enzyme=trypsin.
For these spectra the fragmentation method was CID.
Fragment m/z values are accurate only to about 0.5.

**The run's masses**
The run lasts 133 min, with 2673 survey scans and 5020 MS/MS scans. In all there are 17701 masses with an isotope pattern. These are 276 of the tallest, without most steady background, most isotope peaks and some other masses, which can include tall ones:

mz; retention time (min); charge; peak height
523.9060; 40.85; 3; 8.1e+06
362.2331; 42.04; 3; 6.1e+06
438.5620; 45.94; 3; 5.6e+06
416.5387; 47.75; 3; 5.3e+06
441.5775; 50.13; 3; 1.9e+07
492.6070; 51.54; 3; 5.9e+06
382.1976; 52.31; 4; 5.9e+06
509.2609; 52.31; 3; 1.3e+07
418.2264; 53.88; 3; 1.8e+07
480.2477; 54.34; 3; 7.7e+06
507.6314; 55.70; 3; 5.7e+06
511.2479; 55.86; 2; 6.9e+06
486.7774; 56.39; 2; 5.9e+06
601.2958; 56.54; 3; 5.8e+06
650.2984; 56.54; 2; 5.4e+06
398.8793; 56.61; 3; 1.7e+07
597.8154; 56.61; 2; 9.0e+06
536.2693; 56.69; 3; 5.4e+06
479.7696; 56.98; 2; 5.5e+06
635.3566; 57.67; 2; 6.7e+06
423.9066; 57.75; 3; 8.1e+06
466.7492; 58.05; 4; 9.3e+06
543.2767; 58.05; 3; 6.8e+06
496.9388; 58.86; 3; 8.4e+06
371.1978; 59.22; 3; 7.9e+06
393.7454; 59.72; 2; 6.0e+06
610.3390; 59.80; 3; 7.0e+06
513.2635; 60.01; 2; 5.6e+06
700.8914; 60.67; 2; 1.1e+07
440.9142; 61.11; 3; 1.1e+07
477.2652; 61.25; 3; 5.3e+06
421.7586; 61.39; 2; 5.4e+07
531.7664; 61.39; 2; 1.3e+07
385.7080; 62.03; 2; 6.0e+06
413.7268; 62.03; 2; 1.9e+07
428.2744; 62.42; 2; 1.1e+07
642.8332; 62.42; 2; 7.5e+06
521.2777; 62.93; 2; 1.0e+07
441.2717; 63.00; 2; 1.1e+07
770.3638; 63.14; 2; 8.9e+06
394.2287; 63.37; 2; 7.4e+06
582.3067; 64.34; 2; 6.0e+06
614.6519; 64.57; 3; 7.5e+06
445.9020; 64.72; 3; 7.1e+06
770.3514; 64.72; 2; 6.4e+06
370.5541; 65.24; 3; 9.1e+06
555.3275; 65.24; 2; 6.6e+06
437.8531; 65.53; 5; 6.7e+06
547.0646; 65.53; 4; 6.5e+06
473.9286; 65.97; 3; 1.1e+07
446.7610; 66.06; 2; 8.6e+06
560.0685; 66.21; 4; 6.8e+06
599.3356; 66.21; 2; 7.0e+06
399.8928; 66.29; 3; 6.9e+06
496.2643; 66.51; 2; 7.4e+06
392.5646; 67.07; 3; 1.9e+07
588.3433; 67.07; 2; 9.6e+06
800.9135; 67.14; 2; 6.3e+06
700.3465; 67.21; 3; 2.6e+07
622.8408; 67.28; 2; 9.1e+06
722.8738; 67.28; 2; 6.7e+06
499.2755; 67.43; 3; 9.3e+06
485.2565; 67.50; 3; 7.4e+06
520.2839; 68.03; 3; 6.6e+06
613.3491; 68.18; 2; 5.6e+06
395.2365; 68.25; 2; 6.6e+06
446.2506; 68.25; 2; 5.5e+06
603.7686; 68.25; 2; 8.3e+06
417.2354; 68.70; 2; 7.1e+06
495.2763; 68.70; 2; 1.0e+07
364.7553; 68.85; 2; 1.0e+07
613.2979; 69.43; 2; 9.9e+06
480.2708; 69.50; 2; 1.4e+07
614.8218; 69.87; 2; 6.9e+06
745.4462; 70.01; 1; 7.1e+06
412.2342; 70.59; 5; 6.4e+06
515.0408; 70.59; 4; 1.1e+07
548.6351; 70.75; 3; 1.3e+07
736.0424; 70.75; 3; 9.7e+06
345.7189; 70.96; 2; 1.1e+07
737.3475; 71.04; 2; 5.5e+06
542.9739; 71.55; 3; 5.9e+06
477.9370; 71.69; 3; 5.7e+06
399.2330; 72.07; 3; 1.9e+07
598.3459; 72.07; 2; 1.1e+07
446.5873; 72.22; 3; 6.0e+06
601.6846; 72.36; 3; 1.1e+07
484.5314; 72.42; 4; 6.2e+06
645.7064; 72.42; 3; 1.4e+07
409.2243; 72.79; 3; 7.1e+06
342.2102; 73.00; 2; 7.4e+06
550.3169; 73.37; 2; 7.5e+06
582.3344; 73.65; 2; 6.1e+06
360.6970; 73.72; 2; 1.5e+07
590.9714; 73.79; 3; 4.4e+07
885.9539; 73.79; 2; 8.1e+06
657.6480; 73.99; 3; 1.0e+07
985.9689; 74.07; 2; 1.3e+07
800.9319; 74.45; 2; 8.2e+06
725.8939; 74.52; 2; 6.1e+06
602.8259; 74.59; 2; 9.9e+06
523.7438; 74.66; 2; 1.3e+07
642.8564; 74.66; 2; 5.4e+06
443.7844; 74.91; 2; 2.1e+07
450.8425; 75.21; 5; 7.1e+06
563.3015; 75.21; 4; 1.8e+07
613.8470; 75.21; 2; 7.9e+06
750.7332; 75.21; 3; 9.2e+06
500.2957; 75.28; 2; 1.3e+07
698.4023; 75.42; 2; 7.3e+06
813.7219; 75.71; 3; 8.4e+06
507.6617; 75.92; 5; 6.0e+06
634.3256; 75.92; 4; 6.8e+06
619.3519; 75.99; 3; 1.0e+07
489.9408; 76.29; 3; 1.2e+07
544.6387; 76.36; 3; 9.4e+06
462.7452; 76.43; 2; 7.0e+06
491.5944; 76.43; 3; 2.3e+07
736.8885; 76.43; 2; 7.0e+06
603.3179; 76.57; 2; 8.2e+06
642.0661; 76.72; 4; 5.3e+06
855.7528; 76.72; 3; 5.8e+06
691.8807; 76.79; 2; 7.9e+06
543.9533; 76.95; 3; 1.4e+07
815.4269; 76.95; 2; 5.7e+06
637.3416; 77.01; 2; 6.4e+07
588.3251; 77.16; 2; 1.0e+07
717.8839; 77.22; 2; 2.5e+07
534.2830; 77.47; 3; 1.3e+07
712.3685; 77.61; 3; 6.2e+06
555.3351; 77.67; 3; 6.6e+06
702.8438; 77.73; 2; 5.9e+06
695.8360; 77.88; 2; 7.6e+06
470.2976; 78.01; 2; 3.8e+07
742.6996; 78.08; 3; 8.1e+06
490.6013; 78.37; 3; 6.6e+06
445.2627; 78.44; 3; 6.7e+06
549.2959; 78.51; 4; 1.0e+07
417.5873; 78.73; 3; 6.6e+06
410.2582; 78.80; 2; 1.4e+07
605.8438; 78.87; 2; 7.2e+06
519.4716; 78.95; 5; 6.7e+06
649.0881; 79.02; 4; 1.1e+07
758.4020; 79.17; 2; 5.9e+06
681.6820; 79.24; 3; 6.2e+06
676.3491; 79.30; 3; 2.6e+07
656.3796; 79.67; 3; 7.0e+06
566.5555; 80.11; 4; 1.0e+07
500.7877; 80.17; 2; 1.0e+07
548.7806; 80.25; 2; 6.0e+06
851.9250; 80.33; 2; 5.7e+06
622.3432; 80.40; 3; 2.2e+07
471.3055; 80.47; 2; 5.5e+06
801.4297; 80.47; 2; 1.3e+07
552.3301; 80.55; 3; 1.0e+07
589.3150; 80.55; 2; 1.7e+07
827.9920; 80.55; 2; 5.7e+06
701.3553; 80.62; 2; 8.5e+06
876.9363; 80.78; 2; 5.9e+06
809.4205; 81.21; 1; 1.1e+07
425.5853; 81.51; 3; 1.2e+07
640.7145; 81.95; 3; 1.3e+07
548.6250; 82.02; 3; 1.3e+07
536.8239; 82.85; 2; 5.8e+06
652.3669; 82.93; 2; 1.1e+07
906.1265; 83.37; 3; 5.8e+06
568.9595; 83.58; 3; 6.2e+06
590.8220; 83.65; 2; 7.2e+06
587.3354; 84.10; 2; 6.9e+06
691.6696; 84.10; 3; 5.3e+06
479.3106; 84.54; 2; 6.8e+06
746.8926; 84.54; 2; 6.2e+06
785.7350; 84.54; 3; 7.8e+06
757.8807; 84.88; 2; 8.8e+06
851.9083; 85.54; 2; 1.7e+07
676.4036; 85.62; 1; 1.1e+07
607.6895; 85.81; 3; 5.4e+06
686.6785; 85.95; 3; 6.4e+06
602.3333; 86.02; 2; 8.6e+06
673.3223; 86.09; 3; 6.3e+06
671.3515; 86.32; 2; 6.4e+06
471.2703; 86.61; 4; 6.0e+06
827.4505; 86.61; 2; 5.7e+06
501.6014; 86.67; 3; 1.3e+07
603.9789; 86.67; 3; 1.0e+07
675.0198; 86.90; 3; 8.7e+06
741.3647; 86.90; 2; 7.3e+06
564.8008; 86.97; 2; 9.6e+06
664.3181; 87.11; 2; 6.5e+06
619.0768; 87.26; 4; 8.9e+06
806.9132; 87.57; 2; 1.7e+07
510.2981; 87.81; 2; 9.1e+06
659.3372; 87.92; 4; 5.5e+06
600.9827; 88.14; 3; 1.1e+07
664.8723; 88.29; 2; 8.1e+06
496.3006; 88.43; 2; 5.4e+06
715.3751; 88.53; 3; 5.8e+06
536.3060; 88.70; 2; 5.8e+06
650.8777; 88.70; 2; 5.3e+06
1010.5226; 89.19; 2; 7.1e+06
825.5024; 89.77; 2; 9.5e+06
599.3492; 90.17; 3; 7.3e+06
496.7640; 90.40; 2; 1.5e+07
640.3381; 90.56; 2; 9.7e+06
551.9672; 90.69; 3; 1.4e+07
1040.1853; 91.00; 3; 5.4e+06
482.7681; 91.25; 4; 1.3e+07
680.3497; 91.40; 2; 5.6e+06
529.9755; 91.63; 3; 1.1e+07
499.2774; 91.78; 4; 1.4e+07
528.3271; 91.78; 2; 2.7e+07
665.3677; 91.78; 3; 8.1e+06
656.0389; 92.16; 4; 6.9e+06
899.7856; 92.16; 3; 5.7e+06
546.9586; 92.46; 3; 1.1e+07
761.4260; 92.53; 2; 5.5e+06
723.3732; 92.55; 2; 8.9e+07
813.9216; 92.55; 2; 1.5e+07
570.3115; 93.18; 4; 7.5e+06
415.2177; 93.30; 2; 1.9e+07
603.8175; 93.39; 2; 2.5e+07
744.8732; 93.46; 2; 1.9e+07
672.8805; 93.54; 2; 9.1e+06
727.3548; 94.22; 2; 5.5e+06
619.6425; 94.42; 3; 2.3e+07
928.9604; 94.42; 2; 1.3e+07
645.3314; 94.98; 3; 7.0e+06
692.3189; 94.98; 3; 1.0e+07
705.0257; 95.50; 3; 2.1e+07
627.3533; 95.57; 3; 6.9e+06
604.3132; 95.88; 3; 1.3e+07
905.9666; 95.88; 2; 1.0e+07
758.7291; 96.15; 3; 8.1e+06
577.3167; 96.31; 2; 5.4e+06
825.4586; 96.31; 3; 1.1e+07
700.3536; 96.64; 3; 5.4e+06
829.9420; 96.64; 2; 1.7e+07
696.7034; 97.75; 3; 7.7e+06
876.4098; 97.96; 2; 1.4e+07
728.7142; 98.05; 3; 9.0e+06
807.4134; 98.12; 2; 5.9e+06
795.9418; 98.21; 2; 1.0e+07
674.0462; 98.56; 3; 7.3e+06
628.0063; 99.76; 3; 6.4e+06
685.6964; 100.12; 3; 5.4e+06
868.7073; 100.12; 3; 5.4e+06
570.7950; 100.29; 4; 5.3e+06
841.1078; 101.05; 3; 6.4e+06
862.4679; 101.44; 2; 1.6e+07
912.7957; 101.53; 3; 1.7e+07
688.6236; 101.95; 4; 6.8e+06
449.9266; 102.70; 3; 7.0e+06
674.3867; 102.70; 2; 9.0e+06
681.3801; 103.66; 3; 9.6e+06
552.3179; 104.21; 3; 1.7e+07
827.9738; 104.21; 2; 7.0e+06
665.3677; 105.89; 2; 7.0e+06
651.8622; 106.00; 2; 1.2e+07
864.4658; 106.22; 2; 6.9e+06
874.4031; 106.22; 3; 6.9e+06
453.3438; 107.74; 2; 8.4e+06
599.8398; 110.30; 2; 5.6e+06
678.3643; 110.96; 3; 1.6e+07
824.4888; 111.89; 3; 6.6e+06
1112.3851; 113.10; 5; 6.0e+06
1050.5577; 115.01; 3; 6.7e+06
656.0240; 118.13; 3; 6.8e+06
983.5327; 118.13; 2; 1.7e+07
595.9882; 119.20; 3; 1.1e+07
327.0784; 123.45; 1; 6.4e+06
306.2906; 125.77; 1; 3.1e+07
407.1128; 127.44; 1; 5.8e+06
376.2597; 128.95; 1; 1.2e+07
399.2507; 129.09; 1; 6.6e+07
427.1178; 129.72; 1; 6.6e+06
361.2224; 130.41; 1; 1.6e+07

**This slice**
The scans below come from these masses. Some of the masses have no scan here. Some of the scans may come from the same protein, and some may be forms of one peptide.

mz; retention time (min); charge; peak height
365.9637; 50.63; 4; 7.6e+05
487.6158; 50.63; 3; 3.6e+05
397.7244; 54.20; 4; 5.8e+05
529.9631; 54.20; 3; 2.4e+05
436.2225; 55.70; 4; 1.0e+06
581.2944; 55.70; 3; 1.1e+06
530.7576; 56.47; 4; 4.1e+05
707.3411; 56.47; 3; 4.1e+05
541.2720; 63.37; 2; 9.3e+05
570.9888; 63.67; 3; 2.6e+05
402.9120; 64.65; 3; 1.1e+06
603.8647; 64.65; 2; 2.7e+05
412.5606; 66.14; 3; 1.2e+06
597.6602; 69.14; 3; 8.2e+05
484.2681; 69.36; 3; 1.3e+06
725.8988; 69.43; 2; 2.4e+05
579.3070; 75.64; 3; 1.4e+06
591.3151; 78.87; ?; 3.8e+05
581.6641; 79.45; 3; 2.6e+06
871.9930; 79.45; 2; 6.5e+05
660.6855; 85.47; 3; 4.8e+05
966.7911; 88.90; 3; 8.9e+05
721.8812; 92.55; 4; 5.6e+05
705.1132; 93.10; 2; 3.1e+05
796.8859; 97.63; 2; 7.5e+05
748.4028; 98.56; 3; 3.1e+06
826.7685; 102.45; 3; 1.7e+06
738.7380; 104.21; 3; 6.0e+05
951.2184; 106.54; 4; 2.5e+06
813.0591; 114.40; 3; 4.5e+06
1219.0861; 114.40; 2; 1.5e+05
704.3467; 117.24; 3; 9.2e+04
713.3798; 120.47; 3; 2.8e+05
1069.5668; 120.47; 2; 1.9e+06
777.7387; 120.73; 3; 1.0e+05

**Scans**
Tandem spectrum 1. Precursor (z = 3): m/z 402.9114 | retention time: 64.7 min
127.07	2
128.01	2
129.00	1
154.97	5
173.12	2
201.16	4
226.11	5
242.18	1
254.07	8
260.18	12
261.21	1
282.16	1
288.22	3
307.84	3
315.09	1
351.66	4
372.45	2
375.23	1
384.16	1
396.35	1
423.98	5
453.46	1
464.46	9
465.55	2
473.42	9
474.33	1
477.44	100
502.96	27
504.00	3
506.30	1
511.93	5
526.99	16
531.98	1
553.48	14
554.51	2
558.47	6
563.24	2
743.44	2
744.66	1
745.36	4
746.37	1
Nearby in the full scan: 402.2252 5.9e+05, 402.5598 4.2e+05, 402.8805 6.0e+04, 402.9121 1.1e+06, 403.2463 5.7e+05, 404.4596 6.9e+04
Ions assigned:
ion	m/z
y6	743.44
y8++	477.44
y9++	526.99
y9+++	351.66
b2	154.97
b3	254.07
b5	464.46
a3	226.11
b5 13C	465.55
Top hit: GPVPLPTRIEK (confidence 90%)

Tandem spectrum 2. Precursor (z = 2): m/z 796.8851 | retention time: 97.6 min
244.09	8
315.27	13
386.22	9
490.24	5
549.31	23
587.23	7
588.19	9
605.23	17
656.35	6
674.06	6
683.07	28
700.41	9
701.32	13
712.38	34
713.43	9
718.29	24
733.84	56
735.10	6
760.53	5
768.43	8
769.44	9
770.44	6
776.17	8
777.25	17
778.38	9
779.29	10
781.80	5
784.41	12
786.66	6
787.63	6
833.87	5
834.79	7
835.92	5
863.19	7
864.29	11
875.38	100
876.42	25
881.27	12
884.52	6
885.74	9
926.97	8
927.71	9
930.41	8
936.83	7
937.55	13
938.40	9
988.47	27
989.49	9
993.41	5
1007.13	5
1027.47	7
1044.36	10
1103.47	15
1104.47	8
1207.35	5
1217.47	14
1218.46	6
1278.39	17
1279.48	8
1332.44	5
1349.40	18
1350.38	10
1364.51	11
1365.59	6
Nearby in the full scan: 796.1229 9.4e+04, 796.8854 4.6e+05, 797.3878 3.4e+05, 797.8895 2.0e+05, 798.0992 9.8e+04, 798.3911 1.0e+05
Ions assigned:
ion	m/z
y2	244.09
y3	315.27
y4	386.22
y5	549.31
y6	712.38
y7	875.38
y8	988.47
y9	1103.47
y10	1217.47
y11	1364.51
y11++	683.07
b4	490.24
b5	605.23
b6	718.29
b7	881.27
b8	1044.36
b9	1207.35
b10	1278.39
b11	1349.40
b5-H2O	587.23
b5-NH3	588.19
b6-H2O	700.41
b6-NH3	701.32
b7-H2O	863.19
b7-NH3	864.29
b8-NH3	1027.47
b11-NH3	1332.44
y6 13C	713.43
y7 13C	876.42
y8 13C	989.49
y9 13C	1104.47
y10 13C	1218.46
b10 13C	1279.48
b11 13C	1350.38
y11 13C	1365.59
Top hit: IDFNDIYYYAAPK (confidence 99%)

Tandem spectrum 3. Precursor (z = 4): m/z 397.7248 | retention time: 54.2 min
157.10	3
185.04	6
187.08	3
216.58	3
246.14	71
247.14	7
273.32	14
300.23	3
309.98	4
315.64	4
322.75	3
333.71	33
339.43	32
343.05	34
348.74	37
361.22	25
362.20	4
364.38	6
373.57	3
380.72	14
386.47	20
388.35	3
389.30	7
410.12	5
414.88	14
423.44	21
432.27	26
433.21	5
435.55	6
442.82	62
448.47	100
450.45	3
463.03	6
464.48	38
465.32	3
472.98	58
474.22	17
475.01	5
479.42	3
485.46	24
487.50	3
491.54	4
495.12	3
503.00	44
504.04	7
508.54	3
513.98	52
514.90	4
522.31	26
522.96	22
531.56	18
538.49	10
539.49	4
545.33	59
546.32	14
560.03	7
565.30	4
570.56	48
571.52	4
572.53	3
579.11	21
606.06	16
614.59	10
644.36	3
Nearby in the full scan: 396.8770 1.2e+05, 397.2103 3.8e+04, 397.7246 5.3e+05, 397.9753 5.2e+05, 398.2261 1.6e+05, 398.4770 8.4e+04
Ions assigned:
ion	m/z
y2	246.14
y3	361.22
y4	432.27
y6	644.36
y6++	322.75
b6++	423.44
b7++	472.98
b9++	579.11
b9+++	386.47
b10++	614.59
b11+++	448.47
y1-H2O	157.10
b4++ or y5++	273.32
y9+++ or b8+++	348.74
y9++ or b8++	522.31
y5 or b4	545.33
y3 13C	362.20
y4 13C	433.21
Top hit: KRPYYHVVLADAR (confidence 99%)

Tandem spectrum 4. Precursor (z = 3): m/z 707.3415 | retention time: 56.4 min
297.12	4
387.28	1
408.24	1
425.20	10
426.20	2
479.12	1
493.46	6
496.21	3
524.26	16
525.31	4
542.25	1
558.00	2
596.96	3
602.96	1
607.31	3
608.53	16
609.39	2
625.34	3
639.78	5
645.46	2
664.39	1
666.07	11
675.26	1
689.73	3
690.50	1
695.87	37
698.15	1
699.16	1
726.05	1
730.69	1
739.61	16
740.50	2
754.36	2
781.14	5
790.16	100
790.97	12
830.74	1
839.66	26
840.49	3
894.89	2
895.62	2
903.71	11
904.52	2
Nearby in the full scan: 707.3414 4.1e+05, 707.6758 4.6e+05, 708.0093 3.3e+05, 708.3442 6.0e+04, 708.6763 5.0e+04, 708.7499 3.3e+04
Ions assigned:
ion	m/z
y10++	558.00
y11++	608.53
y12++	666.07
y13++	739.61
y14++	790.16
y15++	839.66
y16++	903.71
b3-H2O	297.12
b4-H2O	425.20
b5-H2O	524.26
b6-H2O	625.34
b4-H2O 13C	426.20
Top hit: EGQQVTFDTEPDRMGKGPK (confidence 99%)

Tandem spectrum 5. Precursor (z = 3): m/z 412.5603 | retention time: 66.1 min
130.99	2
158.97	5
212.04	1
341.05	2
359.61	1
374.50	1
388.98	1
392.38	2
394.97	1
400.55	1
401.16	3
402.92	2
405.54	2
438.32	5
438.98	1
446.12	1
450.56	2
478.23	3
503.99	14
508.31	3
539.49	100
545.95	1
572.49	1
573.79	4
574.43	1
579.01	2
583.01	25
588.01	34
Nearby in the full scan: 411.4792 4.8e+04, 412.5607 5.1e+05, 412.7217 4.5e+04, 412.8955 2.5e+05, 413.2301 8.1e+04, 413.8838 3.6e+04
Ions assigned:
ion	m/z
y8++	438.32
y9++	503.99
y10++	539.49
y11++	583.01
b2	158.97
y11-H2O++	573.79
Top hit: ASAMSAIESIKK (confidence 99%)

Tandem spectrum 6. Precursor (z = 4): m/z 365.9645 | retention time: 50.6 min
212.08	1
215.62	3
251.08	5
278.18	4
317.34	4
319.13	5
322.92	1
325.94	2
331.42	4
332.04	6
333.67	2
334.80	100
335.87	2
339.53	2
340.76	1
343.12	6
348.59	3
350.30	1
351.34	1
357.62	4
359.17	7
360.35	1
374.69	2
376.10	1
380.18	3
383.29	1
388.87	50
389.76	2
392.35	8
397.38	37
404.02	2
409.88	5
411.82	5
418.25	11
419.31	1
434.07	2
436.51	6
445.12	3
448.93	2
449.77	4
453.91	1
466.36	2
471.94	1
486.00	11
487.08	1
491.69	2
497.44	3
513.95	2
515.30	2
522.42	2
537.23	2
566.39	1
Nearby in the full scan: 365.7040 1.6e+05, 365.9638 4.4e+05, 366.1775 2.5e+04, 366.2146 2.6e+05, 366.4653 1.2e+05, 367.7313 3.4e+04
Ions assigned:
ion	m/z
y3	319.13
y4	418.25
y6++	334.80
y7++	392.35
y9++	497.44
b7++	397.38
y4 13C	419.31
Top hit: KKPNPIDIHVGSR (confidence 99%)

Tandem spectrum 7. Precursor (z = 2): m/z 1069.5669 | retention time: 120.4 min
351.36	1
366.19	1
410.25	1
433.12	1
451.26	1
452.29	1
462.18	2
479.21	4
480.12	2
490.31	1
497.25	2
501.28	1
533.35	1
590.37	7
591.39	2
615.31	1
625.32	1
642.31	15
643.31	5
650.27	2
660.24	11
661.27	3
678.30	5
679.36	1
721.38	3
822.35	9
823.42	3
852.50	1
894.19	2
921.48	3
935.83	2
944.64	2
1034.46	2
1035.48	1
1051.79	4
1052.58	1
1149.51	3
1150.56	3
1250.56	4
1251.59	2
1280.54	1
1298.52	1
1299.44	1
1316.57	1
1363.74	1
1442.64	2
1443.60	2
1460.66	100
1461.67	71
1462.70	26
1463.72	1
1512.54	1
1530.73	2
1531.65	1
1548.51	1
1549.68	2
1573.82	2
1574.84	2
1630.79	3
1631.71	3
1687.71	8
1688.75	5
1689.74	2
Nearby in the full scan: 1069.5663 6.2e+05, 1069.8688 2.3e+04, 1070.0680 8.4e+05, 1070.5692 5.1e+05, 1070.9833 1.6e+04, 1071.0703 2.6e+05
Ions assigned:
ion	m/z
y5	590.37
y6	721.38
y7	822.35
y8	921.48
y9	1034.46
y10	1149.51
y11	1250.56
y13	1460.66
y14	1573.82
y15	1630.79
y16	1687.71
y17++	894.19
b7	678.30
b7-H2O	660.24
b15-H2O	1530.73
a7	650.27
y5 13C	591.39
b7 13C	679.36
y7 13C	823.42
y9 13C	1035.48
y11 13C	1251.59
y13 13C	1461.67
b15-H2O 13C	1531.65
y14 13C	1574.84
y15 13C	1631.71
y16 13C	1688.75
Top hit: YSTVGGIPLTDLVTMGWVTK (confidence 99%)

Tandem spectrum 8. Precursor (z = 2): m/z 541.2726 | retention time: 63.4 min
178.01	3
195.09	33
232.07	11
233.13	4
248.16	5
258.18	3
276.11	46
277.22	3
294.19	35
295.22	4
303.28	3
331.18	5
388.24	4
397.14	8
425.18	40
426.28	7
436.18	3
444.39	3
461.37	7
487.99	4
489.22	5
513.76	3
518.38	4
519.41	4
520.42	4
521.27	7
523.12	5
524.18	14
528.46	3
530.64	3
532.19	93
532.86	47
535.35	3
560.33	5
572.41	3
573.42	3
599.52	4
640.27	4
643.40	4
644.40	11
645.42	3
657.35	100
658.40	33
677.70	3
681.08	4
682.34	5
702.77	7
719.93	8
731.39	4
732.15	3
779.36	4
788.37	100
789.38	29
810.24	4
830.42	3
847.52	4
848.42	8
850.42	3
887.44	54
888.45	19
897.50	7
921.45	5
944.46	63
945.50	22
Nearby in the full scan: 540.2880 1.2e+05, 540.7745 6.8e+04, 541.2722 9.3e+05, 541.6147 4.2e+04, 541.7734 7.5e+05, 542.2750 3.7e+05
Ions assigned:
ion	m/z
y2	232.07
y3	303.28
y4	489.22
y5	560.33
y6	657.35
y7	788.37
y8	887.44
y9	944.46
b2	195.09
b3	294.19
b4	425.18
b7	779.36
b8	850.42
y6-NH3	640.27
b3-H2O	276.11
a4	397.14
prec-H2O++	532.19
b4 13C	426.28
y6 13C	658.40
y7 13C	789.38
y8 13C	888.45
y9 13C	945.50
Top hit: HGVMPAWAGR (confidence 99%)

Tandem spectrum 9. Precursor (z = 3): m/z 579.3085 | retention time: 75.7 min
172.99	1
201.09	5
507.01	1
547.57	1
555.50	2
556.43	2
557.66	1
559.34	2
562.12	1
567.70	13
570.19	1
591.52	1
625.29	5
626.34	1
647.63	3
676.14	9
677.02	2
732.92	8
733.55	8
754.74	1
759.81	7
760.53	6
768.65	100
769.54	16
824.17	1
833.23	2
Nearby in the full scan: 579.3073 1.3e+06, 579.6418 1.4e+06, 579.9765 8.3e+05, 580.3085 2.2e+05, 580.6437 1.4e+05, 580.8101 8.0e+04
Ions assigned:
ion	m/z
y5	625.29
y10++	555.50
y12++	647.63
y13++	676.14
y14++	732.92
y15++	768.65
y16++	833.23
b2	201.09
y5 13C	626.34
Top hit: AEANGLAGVSKLPYSMK (confidence 99%)

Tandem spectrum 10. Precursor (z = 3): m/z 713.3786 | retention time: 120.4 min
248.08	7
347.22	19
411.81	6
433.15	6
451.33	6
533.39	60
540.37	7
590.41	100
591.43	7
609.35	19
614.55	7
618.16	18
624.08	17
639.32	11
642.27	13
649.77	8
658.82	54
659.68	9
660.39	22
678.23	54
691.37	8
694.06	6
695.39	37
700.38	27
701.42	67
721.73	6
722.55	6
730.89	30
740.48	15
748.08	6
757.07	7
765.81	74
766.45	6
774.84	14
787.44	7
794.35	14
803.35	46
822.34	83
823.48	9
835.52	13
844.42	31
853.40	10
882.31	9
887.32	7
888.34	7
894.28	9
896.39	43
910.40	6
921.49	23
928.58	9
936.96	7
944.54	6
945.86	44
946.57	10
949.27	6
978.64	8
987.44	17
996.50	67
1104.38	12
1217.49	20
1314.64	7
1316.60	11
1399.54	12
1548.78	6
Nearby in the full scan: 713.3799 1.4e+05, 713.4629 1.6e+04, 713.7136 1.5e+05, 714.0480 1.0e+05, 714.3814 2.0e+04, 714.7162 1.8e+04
The same neutral mass as scan 7, at another charge and at about the same time. Shared peaks include scan 7's b7, y5, y7, y8 and y17++.
Ions assigned:
ion	m/z
y2	248.08
y3	347.22
y4	533.39
y5	590.41
y7	822.34
y7++	411.81
y8	921.49
y13++	730.89
y14++	787.44
y16++	844.42
y17++	894.28
y18++	944.54
b4	451.33
b7	678.23
b11	1104.38
b12	1217.49
b12++	609.35
b13	1316.60
b13++	658.82
b15	1548.78
b15++	774.84
b16++	803.35
b17++	896.39
b18++	945.86
b19++	996.50
y16-H2O++	835.52
b4-H2O	433.15
b7-H2O	660.39
b13-H2O++	649.77
b14-H2O++	700.38
b15-H2O++	765.81
b16-H2O++	794.35
b18-H2O++	936.96
y5 13C	591.43
y7 13C	823.48
Top hit: YSTVGGIPLTDLVTMGWVTK (confidence 99%)

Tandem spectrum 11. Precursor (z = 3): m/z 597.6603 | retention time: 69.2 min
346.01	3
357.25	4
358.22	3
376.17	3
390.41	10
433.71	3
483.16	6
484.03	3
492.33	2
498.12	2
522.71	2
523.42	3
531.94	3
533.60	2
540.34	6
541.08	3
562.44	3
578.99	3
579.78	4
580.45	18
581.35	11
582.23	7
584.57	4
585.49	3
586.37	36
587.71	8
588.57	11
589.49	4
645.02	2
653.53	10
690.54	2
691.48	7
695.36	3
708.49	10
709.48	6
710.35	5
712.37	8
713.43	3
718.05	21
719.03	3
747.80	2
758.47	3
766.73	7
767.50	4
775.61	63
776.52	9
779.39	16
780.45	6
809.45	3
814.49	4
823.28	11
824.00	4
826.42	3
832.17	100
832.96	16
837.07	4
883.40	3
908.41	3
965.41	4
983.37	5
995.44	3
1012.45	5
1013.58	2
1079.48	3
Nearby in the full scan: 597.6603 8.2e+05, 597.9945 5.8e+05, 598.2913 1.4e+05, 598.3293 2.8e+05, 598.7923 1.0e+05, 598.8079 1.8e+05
Ions assigned:
ion	m/z
y3	376.17
y4	523.42
y5	580.45
y7	779.39
y7++	390.41
y8	908.41
y9	965.41
y10	1079.48
y10++	540.34
y12++	653.53
y13++	718.05
y14++	775.61
y15++	832.17
b3	357.25
b6	712.37
b7	826.42
b8	883.40
b9	1012.45
b6-NH3	695.36
b7-NH3	809.45
b13++ or y6	708.49
b6 13C	713.43
y7 13C	780.45
b9 13C	1013.58
Top hit: KLDEILNGEAQGFTKK (confidence 99%)

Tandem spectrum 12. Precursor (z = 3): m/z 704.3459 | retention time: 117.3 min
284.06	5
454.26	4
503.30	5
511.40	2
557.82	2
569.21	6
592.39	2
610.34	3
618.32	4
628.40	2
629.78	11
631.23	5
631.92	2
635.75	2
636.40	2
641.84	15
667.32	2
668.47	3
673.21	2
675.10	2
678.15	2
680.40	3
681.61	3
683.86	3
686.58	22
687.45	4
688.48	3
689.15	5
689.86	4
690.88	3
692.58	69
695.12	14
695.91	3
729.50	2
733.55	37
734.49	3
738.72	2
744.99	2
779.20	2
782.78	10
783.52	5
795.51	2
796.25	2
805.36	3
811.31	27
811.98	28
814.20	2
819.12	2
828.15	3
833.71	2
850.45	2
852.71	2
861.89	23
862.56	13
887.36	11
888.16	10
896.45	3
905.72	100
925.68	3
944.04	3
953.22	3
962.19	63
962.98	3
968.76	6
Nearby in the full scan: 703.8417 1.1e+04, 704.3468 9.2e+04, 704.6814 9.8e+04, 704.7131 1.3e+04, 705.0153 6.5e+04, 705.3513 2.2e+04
Ions assigned:
ion	m/z
y4	503.30
y5	618.32
y7	862.56
y12++	733.55
y13++	782.78
y14++	811.31
y15++	861.89
y16++	905.72
y17++	962.19
y17+++	641.84
b9	850.45
Top hit: STISTGVGFFDHMLDQLSR (confidence 99%)

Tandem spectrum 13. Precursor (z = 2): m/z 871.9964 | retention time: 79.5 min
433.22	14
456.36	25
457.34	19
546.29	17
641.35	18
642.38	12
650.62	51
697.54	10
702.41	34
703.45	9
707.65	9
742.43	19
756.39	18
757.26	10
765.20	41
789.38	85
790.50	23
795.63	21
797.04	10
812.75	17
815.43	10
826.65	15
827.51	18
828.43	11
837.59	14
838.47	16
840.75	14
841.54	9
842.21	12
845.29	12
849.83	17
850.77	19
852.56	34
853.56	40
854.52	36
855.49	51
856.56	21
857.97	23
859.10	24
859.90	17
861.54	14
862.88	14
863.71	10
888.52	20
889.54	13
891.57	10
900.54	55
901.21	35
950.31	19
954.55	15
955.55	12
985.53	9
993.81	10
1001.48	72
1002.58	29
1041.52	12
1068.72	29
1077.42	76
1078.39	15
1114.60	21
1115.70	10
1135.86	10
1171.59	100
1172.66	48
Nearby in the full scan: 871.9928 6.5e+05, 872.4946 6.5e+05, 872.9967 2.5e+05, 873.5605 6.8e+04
Ions assigned:
ion	m/z
y4	433.22
y5	546.29
y7	702.41
y8	789.38
y9	888.52
y10	1001.48
y11	1114.60
y12	1171.59
y13++	650.62
y15++	765.20
b7	742.43
b8	855.49
b9	954.55
b10	1041.52
b8-NH3	838.47
prec-H2O++	862.88
y7 13C	703.45
y8 13C	790.50
b8 13C	856.56
y9 13C	889.54
y10 13C	1002.58
y11 13C	1115.70
y12 13C	1172.66
Top hit: TINDKGLIVSGVLSGNR (confidence 99%)

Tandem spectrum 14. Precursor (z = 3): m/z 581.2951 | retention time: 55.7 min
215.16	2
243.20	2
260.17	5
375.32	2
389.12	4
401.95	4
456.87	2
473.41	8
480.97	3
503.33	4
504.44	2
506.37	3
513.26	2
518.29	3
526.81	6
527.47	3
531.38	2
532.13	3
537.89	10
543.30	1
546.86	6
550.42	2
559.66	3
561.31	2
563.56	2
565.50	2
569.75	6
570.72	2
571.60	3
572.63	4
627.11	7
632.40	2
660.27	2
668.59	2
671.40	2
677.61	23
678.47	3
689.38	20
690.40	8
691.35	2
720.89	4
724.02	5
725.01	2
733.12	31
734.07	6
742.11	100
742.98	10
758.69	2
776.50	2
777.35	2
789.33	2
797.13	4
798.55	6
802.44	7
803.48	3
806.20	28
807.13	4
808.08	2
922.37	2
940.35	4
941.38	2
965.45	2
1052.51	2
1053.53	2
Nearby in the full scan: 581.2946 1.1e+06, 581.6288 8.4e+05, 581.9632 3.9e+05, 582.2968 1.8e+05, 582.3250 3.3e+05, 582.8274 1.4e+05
Ions assigned:
ion	m/z
y4	503.33
y6	689.38
y7	802.44
y7++	401.95
y9	1052.51
y9++	526.81
y12++	677.61
y13++	742.11
y14++	806.20
y14+++	537.89
b2	260.17
b5	561.31
b7	777.35
b8	940.35
b14++	798.55
y6-H2O	671.40
y4 13C	504.44
y7 13C	803.48
b8 13C	941.38
Top hit: MKETAESYLGEKVEK (confidence 99%)

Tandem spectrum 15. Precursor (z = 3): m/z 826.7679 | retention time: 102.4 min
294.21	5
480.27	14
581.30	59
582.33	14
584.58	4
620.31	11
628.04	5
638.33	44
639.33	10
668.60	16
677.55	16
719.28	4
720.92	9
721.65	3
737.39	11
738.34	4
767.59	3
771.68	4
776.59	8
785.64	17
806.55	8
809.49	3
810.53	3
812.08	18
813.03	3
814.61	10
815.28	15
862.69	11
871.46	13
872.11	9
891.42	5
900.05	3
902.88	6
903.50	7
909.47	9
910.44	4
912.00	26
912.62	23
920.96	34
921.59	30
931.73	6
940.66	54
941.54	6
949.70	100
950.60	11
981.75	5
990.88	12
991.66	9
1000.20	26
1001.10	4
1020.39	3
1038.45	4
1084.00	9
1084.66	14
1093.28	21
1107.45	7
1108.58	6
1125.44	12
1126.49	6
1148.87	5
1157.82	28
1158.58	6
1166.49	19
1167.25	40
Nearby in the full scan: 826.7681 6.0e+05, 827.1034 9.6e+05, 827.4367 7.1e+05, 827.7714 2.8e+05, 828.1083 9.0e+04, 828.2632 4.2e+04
Ions assigned:
ion	m/z
y2	294.21
y3	480.27
y4	581.30
y5	638.33
y6	737.39
y8	909.47
y10	1125.44
b11++	584.58
b12++	628.04
b13++	677.55
b15++	785.64
b17++	871.46
b18++	920.96
b19++	949.70
b20++	1000.20
b21++	1093.28
b22++	1166.49
y5-H2O	620.31
y8-H2O	891.42
y10-H2O	1107.45
b13-H2O++	668.60
b15-H2O++	776.59
b16-H2O++	812.08
b18-H2O++	912.00
b19-H2O++	940.66
b22-H2O++	1157.82
b14++ or y13++	720.92
y4 13C	582.33
y5 13C	639.33
y6 13C	738.34
y8 13C	910.44
y10 13C	1126.49
Top hit: ATEIRVPTLGESVSEATVGTWFK (confidence 99%)

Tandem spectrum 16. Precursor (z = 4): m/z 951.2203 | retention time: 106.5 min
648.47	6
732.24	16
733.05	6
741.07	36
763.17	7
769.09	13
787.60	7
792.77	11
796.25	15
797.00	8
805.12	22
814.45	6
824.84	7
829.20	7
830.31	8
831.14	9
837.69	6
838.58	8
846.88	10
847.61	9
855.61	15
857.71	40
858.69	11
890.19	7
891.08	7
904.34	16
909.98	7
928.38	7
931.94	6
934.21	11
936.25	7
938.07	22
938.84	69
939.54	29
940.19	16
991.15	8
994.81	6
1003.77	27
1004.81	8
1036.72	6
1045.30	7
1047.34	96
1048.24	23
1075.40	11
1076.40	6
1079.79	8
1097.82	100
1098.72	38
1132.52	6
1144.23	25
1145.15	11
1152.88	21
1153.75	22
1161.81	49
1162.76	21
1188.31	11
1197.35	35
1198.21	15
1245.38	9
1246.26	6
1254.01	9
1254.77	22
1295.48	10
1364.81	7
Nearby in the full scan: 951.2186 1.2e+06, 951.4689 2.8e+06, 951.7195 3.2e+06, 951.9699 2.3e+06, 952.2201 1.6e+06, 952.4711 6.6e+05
Ions assigned:
ion	m/z
y15++	829.20
y16++	857.71
y17++	938.84
y18++	1003.77
y19++	1047.34
y20++	1097.82
y21++	1161.81
y22++	1197.35
y23++	1254.01
y25+++	909.98
b7	814.45
b8	928.38
b9	1075.40
b10	1132.52
b11	1295.48
b11++	648.47
b13++	741.07
b14++	805.12
b15++	855.61
b18++	1045.30
b9 13C	1076.40
Top hit: VLDKNEDNFGYNAQTSEYGDMIAMGIVDPLKVVR (confidence 90%)

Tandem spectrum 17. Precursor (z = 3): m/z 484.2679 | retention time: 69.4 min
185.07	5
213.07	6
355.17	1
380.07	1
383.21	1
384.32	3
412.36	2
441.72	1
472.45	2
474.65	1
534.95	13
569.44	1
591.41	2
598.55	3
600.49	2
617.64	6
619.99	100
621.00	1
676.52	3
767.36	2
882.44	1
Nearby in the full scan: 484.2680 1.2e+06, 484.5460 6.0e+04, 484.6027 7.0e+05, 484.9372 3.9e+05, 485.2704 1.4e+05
Ions assigned:
ion	m/z
y3	355.17
y7	767.36
y7++	384.32
y8	882.44
y10++	534.95
y12++	619.99
y13++	676.52
b2	213.07
b4	383.21
b12++	617.64
a2	185.07
Top hit: VIGISVDPVESHAK (confidence 99%)

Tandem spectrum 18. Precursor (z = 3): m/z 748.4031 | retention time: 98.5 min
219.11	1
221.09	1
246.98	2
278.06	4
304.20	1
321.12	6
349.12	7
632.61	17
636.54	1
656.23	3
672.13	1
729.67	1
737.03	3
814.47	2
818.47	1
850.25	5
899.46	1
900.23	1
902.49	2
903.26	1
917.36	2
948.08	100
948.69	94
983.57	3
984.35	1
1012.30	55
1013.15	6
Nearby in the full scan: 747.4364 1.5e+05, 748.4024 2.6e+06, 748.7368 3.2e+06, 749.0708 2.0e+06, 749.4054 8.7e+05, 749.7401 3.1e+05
Ions assigned:
ion	m/z
y17++	850.25
y19++	948.08
y19+++	632.61
y20++	983.57
y20+++	656.23
y21++	1012.30
b2	221.09
b3	278.06
b4	349.12
a4	321.12
Top hit: GYGAPVAEGVAILKVEEAEAAAK (confidence 99%)

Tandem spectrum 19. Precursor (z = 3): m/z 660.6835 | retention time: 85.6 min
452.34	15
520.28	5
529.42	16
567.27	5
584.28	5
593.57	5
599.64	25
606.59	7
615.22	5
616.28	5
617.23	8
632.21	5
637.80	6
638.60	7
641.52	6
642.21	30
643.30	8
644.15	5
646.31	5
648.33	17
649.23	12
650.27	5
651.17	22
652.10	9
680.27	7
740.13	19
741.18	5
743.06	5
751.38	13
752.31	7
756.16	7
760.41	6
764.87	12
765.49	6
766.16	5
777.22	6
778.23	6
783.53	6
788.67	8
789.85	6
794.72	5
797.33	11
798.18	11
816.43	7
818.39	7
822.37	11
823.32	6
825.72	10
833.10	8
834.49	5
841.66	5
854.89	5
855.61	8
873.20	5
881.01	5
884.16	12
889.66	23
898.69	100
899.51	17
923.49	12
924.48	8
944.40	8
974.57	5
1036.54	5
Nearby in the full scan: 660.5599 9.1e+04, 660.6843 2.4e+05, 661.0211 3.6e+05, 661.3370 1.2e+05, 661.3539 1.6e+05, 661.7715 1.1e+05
Ions assigned:
ion	m/z
y4	452.34
y5	567.27
y7	751.38
y8	822.37
y9	923.49
y10	1036.54
y14++	740.13
y15++	797.33
y16++	854.89
y17++	898.69
b8	816.43
b9	944.40
b10++	529.42
b13++	651.17
b15++	764.87
b13-H2O++ or b13-NH3++	642.21
y7 13C	752.31
y8 13C	823.32
y9 13C	924.48
Top hit: AISDDTRGKLTAALDSFAK (confidence 99%)

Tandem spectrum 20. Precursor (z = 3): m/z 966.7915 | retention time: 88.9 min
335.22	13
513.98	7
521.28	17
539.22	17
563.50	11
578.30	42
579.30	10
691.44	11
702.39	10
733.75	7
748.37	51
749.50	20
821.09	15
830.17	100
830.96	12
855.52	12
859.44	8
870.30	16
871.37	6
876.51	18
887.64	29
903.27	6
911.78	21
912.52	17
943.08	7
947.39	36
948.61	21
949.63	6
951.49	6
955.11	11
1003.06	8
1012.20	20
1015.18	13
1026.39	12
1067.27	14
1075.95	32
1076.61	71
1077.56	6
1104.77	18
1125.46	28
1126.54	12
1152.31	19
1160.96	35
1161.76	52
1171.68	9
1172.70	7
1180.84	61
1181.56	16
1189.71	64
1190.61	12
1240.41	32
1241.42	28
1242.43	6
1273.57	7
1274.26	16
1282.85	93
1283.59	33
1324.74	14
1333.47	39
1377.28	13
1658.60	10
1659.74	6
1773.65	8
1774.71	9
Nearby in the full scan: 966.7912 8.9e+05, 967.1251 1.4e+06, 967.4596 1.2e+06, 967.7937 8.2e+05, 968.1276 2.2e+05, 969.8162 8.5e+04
Ions assigned:
ion	m/z
y3	335.22
y4	521.28
y5	578.30
y6	691.44
y7	748.37
y8	876.51
y9	947.39
y10	1076.61
y16	1658.60
y16++	830.17
y17	1773.65
y17++	887.64
y20++	1015.18
y23++	1180.84
b6	539.22
b9	870.30
b11	1026.39
b11++	513.98
b12	1125.46
b12++	563.50
b13	1240.41
b15++	733.75
b18++	855.52
b19++	911.78
b21++	1012.20
b22++	1075.95
b23++	1104.77
b24++	1160.96
b26++	1282.85
b27++	1333.47
y8-NH3	859.44
y16-H2O++	821.09
b10-H2O	951.49
b21-H2O++	1003.06
b22-H2O++	1067.27
b24-H2O++	1152.31
b26-H2O++	1273.57
y11-H2O or y23-H2O++	1171.68
y11 or b25++	1189.71
y5 13C	579.30
y7 13C	749.50
b9 13C	871.37
y10 13C	1077.56
b12 13C	1126.54
b13 13C	1241.42
y16 13C	1659.74
y17 13C	1774.71
Top hit: THGAGDPSFVGVDPEGGELEAQGLGWTSK (confidence 99%)

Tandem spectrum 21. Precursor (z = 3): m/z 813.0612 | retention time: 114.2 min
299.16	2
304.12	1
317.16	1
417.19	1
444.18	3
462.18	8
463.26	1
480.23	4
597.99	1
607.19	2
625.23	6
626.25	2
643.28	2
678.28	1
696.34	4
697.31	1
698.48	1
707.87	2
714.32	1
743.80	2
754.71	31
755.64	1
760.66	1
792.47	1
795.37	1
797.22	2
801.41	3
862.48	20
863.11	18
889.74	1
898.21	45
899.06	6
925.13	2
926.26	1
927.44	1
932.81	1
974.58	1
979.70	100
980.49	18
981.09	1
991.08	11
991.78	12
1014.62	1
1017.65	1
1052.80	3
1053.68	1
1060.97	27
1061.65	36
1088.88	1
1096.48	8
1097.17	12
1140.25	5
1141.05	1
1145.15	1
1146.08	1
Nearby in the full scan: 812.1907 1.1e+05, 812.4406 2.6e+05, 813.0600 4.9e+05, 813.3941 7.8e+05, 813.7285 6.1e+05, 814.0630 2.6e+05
Ions assigned:
ion	m/z
y16++	862.48
y17++	898.21
y18++	979.70
y19++	1060.97
y20++	1096.48
y21++	1140.25
b5	480.23
b6	643.28
b5-H2O	462.18
b6-H2O	625.23
b7-H2O	696.34
b5-H2O 13C	463.26
b6-H2O 13C	626.25
b7-H2O 13C	697.31
Top hit: TGSAYYAPAASAIEMAESYLKDK (confidence 90%)

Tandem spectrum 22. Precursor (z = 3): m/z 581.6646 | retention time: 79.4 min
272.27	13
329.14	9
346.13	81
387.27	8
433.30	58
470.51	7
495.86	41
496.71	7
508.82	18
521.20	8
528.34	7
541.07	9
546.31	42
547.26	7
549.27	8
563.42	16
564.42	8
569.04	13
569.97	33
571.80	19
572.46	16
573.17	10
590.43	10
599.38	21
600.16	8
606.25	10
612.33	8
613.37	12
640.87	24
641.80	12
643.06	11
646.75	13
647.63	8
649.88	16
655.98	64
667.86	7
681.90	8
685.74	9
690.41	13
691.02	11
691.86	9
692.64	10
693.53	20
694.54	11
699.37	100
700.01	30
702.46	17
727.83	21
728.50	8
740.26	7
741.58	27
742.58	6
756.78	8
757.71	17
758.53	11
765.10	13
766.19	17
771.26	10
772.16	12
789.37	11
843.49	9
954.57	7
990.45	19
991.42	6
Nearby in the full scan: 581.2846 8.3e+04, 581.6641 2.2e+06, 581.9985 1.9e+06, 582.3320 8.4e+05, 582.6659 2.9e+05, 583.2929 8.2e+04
Same neutral mass as scan 13, in a different charge state and at about the same time. Recurring here: scan 13's b9, y4, y5, y7, y8 and y15++.
Ions assigned:
ion	m/z
y3	346.13
y4	433.30
y5	546.31
y7	702.46
y8	789.37
y15++	765.10
b3	329.14
b5	572.46
b9	954.57
b10++	521.20
b12++	599.38
b13++	655.98
b14++	699.37
b15++	727.83
y5-H2O	528.34
b6-NH3	612.33
b11-H2O++	541.07
y5 13C	547.26
Top hit: TINDKGLIVSGVLSGNR (confidence 99%)

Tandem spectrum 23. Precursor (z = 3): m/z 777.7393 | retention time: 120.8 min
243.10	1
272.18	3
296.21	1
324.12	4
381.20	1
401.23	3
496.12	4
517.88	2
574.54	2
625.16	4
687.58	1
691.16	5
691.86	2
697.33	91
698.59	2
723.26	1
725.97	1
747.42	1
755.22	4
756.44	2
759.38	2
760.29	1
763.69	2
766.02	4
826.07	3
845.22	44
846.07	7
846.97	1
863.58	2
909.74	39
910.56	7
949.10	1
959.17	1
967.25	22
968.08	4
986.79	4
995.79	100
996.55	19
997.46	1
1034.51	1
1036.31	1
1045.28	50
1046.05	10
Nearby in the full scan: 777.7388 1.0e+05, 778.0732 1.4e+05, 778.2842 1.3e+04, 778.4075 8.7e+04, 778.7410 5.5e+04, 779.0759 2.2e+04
Ions assigned:
ion	m/z
y15++	845.22
y16++	909.74
y17++	967.25
y18++	995.79
y19++	1045.28
y19+++	697.33
b3-H2O	324.12
b5-H2O	496.12
b6-H2O	625.16
Top hit: EIVGDEPFALLLPDMIMKGDK (confidence 99%)

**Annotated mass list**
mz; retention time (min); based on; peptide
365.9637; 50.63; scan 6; KKPNPIDIHVGSR
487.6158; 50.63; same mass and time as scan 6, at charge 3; KKPNPIDIHVGSR
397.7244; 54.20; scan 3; KRPYYHVVLADAR
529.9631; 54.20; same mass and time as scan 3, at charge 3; KRPYYHVVLADAR
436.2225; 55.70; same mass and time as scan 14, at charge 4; MKETAESYLGEKVEK
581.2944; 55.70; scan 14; MKETAESYLGEKVEK
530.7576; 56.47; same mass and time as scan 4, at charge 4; EGQQVTFDTEPDRMGKGPK
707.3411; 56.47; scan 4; EGQQVTFDTEPDRMGKGPK
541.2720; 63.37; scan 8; HGVMPAWAGR
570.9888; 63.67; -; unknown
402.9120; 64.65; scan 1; GPVPLPTRIEK
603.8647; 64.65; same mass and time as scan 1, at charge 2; GPVPLPTRIEK
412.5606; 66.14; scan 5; ASAMSAIESIKK
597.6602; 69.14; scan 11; KLDEILNGEAQGFTKK
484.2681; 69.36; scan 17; VIGISVDPVESHAK
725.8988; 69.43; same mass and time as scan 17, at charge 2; VIGISVDPVESHAK
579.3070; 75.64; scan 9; AEANGLAGVSKLPYSMK
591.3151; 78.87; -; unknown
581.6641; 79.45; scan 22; TINDKGLIVSGVLSGNR
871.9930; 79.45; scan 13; TINDKGLIVSGVLSGNR
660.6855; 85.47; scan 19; AISDDTRGKLTAALDSFAK
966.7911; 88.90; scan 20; THGAGDPSFVGVDPEGGELEAQGLGWTSK
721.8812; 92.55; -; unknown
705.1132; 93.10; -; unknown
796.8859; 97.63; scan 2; IDFNDIYYYAAPK
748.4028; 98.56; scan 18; GYGAPVAEGVAILKVEEAEAAAK
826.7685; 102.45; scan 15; ATEIRVPTLGESVSEATVGTWFK
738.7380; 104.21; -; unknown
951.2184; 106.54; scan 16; VLDKNEDNFGYNAQTSEYGDMIAMGIVDPLKVVR
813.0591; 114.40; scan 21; TGSAYYAPAASAIEMAESYLKDK
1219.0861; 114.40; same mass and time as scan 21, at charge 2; TGSAYYAPAASAIEMAESYLKDK
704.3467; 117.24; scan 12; STISTGVGFFDHMLDQLSR
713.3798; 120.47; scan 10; YSTVGGIPLTDLVTMGWVTK
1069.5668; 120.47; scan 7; YSTVGGIPLTDLVTMGWVTK
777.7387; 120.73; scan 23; EIVGDEPFALLLPDMIMKGDK